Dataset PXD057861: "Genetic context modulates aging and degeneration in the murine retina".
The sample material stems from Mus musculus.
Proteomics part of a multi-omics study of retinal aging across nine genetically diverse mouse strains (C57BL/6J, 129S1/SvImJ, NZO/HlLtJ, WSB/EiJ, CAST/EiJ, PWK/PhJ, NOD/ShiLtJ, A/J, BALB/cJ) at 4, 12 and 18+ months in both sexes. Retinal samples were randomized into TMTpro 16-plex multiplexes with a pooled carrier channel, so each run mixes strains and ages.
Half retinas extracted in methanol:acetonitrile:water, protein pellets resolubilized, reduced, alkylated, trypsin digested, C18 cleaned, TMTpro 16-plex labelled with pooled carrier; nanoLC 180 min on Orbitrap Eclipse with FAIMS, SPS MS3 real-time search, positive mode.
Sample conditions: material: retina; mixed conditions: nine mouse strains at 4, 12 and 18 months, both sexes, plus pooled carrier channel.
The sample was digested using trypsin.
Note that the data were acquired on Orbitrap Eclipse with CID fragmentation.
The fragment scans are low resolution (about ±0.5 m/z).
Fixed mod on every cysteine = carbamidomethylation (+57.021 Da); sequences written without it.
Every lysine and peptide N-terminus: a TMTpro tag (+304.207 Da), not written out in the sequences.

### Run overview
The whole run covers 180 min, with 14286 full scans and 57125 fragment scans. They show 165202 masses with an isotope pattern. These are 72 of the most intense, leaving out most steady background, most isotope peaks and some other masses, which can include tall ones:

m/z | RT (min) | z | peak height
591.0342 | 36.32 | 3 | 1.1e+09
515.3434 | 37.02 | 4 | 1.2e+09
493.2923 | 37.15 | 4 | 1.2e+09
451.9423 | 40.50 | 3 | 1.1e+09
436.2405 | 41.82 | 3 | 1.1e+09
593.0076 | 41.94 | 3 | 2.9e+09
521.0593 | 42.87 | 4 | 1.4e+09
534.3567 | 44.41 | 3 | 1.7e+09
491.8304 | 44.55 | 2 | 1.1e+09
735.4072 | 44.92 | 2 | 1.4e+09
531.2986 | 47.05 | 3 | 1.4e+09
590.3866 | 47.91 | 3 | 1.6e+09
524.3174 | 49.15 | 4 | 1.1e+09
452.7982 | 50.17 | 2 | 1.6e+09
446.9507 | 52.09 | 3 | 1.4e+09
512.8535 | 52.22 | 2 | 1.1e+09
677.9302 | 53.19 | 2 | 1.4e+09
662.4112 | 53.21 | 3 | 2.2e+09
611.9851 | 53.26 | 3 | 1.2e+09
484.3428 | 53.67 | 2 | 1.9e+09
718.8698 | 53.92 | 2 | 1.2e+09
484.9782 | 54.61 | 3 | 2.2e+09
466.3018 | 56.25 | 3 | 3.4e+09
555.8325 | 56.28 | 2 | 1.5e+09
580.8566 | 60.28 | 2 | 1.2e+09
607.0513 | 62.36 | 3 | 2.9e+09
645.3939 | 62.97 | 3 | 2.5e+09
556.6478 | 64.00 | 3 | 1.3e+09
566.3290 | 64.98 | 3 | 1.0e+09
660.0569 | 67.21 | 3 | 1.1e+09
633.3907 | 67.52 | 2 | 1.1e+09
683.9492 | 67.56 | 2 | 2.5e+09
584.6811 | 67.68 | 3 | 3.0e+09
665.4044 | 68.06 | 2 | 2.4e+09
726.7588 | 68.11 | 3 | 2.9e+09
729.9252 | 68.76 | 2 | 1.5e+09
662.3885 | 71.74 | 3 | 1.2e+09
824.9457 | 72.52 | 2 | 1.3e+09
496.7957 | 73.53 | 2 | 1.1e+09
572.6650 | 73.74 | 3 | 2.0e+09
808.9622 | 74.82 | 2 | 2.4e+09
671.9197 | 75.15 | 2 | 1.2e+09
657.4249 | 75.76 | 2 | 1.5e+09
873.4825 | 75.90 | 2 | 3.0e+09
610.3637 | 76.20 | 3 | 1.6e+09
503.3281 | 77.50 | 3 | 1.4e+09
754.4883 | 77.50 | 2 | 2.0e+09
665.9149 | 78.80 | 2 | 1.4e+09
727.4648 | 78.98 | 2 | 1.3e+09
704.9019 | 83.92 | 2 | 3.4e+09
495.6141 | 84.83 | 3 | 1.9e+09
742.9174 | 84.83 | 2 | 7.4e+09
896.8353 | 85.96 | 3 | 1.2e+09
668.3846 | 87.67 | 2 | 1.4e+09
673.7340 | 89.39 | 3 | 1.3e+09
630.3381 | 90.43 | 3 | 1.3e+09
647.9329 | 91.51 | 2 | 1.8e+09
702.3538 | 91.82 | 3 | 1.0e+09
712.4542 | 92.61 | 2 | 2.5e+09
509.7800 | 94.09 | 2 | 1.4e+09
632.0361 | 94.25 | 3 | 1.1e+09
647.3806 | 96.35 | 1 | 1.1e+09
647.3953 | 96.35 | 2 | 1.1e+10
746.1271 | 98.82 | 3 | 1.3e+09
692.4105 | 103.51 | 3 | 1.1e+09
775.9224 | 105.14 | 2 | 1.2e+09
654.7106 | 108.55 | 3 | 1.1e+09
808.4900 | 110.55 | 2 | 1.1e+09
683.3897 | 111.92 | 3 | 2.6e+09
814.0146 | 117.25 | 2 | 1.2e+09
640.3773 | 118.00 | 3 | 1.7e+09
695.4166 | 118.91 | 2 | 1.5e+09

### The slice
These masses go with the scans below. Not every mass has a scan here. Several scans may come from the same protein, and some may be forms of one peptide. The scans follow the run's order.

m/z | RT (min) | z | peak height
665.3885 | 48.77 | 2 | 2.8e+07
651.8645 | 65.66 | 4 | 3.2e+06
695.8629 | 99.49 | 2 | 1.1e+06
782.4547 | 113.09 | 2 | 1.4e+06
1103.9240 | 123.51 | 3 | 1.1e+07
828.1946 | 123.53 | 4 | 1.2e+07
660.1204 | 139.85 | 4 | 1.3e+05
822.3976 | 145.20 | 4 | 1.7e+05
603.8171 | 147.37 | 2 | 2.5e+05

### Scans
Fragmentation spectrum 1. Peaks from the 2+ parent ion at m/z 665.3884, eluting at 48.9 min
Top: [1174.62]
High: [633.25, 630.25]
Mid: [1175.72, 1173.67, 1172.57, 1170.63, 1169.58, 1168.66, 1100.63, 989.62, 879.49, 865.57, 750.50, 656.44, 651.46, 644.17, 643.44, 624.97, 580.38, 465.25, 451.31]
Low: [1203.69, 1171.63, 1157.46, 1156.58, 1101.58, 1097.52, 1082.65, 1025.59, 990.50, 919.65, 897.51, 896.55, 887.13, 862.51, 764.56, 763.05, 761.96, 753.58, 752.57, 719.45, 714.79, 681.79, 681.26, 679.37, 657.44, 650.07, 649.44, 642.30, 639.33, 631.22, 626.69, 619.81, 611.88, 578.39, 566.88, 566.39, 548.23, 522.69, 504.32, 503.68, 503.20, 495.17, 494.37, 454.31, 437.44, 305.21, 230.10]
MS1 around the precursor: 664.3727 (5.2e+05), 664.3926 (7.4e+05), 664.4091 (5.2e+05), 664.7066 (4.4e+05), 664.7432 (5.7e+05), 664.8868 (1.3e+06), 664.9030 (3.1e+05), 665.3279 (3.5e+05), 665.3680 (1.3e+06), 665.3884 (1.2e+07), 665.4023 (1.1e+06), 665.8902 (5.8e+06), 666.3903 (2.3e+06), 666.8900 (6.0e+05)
Peak labels: y1 451.31; y2 580.38; y4 752.57; b3 578.39; b4 649.44; b5 750.50; b6 879.49; parent-18(2+) 656.44; y4 iso1 753.58
Peptide: AMAATEK
Est. probability: 30%
Could also be: something else (prob. 70%)

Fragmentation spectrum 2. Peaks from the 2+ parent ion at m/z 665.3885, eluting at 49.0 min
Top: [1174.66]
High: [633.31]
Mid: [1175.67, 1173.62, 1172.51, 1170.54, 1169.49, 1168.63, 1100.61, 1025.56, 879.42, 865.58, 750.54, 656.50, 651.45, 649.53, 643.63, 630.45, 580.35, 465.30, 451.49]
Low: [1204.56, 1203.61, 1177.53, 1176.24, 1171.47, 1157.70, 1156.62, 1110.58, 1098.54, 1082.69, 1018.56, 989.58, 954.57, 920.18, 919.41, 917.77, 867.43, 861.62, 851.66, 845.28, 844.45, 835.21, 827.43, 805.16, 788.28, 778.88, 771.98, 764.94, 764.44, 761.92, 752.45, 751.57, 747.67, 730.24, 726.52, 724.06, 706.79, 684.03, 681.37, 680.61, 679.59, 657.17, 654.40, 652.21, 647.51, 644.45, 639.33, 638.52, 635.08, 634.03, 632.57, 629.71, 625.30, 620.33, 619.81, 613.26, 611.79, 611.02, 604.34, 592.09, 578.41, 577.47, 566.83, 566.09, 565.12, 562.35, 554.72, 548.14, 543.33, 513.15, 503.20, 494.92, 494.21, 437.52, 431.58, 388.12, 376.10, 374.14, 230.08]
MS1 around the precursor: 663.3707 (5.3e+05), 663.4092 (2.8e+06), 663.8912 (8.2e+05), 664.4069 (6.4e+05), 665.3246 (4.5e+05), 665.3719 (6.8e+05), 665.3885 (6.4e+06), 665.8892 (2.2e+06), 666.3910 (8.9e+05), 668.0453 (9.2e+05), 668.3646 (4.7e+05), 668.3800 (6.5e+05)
Peak labels: y1 451.49; y2 580.35; y3 681.37; y4 752.45; y6 954.57; b4 649.53; b5 750.54; b6 879.42; y2-18 562.35; parent-18(2+) 656.50; b5 iso1 751.57
Peptide: AMAATEK
Est. probability: 45%
Could also be: something else (prob. 55%)

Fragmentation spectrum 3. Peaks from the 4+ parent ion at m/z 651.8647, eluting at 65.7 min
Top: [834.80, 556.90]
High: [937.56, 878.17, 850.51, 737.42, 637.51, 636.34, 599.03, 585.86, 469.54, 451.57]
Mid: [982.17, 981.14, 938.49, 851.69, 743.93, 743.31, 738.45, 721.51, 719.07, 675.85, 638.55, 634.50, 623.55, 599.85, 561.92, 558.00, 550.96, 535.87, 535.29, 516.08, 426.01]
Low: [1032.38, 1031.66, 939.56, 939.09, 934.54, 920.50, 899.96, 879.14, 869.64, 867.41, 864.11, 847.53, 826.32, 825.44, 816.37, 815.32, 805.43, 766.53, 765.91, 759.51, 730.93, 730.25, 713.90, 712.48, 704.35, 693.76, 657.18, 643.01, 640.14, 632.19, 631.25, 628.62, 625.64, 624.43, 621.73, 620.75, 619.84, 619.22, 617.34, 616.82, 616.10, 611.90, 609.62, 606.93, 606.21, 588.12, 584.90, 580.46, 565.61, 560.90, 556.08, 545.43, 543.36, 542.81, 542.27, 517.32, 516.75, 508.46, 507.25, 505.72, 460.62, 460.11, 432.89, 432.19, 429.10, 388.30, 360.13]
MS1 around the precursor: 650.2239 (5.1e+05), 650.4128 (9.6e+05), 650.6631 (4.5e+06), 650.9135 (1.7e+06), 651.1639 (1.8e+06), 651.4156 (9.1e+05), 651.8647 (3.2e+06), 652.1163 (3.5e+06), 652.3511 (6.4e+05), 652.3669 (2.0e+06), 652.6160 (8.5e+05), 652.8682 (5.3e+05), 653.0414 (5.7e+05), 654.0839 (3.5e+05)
Peak labels: y2 580.46; y3 637.51; y4(2+) 535.29; y9(2+) 834.80; y9(3+) 556.90; y10(2+) 878.17; y10(3+) 585.86; y11(3+) 623.55; b4 737.42; b5 850.51; b5(2+) 426.01; b6 937.56; b6(2+) 469.54; y3 iso1 638.55; b4 iso1 738.45; b5 iso1 851.69; b6 iso1 938.49
Peptide: TVTMISPEDEQKGEK
Est. probability: 99%

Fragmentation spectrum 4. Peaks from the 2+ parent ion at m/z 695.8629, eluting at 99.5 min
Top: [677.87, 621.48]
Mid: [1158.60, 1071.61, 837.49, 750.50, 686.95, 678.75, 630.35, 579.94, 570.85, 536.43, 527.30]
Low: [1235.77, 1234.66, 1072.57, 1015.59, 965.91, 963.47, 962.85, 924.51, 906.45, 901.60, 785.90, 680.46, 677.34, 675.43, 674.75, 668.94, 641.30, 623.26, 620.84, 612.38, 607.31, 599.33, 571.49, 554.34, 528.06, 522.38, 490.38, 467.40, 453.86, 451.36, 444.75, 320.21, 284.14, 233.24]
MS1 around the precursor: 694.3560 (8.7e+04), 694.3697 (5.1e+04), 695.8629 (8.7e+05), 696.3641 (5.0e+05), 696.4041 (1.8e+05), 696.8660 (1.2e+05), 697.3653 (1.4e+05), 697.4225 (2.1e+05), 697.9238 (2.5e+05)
Peak labels: y2 233.24; y3 320.21; y4 467.40; y5 554.34; y6 641.30; y8 901.60; b2 490.38; b4 750.50; b5 837.49; b6 924.51; b7 1071.61; b8 1158.60; b6-18 906.45; y5-18 or b7(2+) 536.43; parent-18(2+) 686.95; b7 iso1 1072.57
Peptide: ANPYSSFSTL
Est. probability: 99%

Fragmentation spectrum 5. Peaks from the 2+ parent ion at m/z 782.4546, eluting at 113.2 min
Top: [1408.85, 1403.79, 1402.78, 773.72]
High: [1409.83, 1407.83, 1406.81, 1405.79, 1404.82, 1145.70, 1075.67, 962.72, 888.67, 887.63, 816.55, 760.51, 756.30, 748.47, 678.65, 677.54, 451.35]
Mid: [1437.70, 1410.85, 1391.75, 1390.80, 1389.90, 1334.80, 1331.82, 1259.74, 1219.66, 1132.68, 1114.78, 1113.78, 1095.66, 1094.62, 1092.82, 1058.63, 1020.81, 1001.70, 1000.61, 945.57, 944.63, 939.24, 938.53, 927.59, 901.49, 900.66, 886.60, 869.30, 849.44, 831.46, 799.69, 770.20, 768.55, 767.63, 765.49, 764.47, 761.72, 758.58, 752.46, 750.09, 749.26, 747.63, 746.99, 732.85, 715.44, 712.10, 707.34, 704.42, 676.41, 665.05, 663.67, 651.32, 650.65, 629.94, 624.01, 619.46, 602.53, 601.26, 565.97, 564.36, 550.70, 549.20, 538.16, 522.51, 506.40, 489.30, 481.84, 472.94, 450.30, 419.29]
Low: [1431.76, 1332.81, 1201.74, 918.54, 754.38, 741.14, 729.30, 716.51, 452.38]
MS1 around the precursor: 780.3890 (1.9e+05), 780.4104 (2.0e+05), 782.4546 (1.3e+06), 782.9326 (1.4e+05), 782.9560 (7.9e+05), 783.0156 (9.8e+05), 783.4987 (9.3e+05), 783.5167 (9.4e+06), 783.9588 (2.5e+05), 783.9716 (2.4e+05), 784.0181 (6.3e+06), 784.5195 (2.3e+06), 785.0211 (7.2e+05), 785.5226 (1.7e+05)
Peak labels: y7 715.44; y8 816.55; y9 945.57; y10 1058.63; y11 1145.70; b1 419.29; b2 506.40; b3 619.46; b4 748.47; b5 849.44; b6 962.72; b7 1075.67; b8 1132.68; b9 1219.66; b10 1332.81; b11 1389.90; y9-18 927.59; b5-18 831.46; b6-18 944.63; b9-18 1201.74; y5 or b2-17 489.30; y6 or b3-17 602.53; parent-18(2+) 773.72; b11 iso1 1390.80
Peptide: NSLETLLGSIGR
Est. probability: 99%

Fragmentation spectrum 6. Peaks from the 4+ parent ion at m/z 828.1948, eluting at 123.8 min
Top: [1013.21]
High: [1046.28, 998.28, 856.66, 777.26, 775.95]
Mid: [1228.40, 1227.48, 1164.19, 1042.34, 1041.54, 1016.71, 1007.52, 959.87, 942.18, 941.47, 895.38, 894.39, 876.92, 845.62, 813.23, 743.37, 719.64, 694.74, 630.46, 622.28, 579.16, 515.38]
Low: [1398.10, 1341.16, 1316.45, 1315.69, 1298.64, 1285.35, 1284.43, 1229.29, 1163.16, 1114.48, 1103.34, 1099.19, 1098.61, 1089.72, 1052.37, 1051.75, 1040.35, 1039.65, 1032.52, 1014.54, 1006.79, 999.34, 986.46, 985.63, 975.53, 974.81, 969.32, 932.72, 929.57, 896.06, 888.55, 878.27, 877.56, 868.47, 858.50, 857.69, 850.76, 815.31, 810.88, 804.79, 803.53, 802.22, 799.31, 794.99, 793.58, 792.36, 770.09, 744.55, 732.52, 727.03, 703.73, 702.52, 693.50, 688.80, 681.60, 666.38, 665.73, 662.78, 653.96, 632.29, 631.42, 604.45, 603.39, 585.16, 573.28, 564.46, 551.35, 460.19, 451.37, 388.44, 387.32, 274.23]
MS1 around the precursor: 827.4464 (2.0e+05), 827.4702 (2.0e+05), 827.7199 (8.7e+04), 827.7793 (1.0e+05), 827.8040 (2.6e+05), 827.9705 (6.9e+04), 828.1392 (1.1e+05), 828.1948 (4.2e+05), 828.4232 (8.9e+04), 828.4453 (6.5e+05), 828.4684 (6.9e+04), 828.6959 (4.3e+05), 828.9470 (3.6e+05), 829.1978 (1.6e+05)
Peak labels: y2 274.23; y4 515.38; y5 630.46; y6 743.37; y7 856.66; y8 985.63; y11 1315.69; b7(2+) 719.64; b8(2+) 777.26; b10(2+) 876.92; b11(2+) 941.47; b12(2+) 998.28; b13(2+) 1041.54; b14(2+) 1098.61; b15(2+) 1163.16; b17(2+) 1284.43; y5 iso1 631.42; y6 iso1 744.55; y7 iso1 857.69; y8 iso1 986.46
Peptide: LEDKDDLDVTELSNEELLDQLVR
Est. probability: 99%

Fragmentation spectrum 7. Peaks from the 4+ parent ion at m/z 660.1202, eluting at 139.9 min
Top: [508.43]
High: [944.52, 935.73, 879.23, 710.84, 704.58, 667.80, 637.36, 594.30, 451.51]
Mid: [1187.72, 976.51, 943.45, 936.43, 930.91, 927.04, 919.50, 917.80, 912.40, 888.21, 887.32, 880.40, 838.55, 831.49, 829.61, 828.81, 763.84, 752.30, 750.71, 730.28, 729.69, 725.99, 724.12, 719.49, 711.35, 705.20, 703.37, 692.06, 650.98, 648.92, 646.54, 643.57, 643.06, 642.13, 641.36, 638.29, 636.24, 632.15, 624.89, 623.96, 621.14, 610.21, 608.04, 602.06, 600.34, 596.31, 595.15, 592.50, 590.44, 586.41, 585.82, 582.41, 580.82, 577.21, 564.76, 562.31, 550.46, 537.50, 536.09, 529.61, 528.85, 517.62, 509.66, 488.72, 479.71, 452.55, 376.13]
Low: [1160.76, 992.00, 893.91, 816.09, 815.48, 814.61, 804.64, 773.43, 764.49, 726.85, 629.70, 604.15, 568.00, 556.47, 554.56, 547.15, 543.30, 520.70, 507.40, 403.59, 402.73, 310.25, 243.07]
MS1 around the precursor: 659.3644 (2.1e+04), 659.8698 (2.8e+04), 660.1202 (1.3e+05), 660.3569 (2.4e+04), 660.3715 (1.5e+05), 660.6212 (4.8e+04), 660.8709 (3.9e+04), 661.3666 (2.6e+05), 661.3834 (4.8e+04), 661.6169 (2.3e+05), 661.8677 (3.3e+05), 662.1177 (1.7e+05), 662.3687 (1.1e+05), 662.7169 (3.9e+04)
Peak labels: y2 508.43; y3 637.36; y10(2+) 725.99; y12(2+) 831.49; b2 590.44; b3 703.37; b5 919.50; b6 976.51; b8 1187.72; b8(2+) 594.30; b12(2+) 838.55; b13(2+) 888.21; b14(2+) 944.52; b12-18(2+) 829.61; b13-18(2+) 879.23; b14-18(2+) 935.73; a2 562.31; y3 iso1 638.29
Peptide: WVLTDGPNPPYMVLLEGK
Est. probability: 99%

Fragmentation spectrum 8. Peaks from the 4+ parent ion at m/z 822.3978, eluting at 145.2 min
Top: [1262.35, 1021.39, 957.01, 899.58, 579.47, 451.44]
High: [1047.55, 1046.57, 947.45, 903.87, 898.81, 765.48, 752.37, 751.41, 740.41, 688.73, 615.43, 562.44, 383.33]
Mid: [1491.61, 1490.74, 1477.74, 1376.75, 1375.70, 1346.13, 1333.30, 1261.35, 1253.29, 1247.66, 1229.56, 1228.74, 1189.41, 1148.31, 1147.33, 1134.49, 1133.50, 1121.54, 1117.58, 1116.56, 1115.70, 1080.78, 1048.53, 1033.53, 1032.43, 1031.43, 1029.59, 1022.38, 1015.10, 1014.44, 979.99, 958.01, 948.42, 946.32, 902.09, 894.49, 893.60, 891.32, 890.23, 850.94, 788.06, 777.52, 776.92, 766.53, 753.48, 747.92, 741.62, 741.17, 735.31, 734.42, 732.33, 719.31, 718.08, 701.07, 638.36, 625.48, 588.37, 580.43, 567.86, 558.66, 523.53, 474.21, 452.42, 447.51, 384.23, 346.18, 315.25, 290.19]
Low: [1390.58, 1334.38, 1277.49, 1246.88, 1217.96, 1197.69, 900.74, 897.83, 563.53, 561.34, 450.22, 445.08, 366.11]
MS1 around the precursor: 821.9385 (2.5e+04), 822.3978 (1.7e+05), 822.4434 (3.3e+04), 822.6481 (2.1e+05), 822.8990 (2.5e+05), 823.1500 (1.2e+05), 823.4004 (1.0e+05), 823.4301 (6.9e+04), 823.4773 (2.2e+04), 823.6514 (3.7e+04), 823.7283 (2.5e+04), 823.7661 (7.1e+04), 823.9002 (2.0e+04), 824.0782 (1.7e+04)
Peak labels: y17(2+) 1021.39; b8 1115.70; b8(2+) 558.66; b9 1246.88; b10 1375.70; b10(2+) 688.73; y16-18(2+) 947.45; b9-18 1228.74; a3 562.44
Peptide: SVVLTSHSMEECEALCTRMAIMVN[+0.9840]GR
Est. probability: 35%
Could also be: something else (prob. 65%)

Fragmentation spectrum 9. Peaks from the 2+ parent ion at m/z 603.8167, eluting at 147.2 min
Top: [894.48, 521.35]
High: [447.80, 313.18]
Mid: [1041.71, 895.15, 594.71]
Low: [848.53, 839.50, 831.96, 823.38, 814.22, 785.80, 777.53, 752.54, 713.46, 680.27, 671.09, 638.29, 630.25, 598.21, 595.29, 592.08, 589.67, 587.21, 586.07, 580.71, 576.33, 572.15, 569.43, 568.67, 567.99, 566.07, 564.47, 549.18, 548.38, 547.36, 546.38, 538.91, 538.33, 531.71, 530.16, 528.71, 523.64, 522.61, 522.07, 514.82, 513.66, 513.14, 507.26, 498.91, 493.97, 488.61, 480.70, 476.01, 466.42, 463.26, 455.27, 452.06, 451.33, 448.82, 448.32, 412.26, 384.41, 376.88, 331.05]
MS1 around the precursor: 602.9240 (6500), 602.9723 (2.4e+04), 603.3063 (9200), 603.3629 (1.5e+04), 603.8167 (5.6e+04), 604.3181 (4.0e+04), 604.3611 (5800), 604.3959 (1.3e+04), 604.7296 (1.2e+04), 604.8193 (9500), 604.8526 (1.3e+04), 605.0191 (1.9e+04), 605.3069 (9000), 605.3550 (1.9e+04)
Peak labels: y2 313.18; b3 752.54; b4 823.38; b5 894.48; b6 1041.71
Peptide: FWNAAFF
Est. probability: 99%

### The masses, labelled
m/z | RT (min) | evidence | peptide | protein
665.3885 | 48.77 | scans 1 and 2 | AMAATEK (only a guess) | Ndufa7, if the peptide is right
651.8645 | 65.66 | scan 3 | TVTMISPEDEQKGEK | Kiaa0513
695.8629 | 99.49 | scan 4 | ANPYSSFSTL | Mtnd5
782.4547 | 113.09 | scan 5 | NSLETLLGSIGR | Commd3
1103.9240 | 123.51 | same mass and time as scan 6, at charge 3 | LEDKDDLDVTELSNEELLDQLVR | Tmpo
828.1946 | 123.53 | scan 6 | LEDKDDLDVTELSNEELLDQLVR | Tmpo
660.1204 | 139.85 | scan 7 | WVLTDGPNPPYMVLLEGK | Ncstn
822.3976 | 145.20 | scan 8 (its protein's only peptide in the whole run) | SVVLTSHSMEECEALCTRMAIMVN[+0.9840]GR (only a guess) | Abca1, if the peptide is right (rests on one peptide)
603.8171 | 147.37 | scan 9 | FWNAAFF | Kiaa0513

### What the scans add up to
- Scans 3 and 9: 2 peptides of Uncharacterized protein KIAA0513 (Kiaa0513, Q8R0A7). These scans cover residues 270-284 and 302-308 of its 407 residues.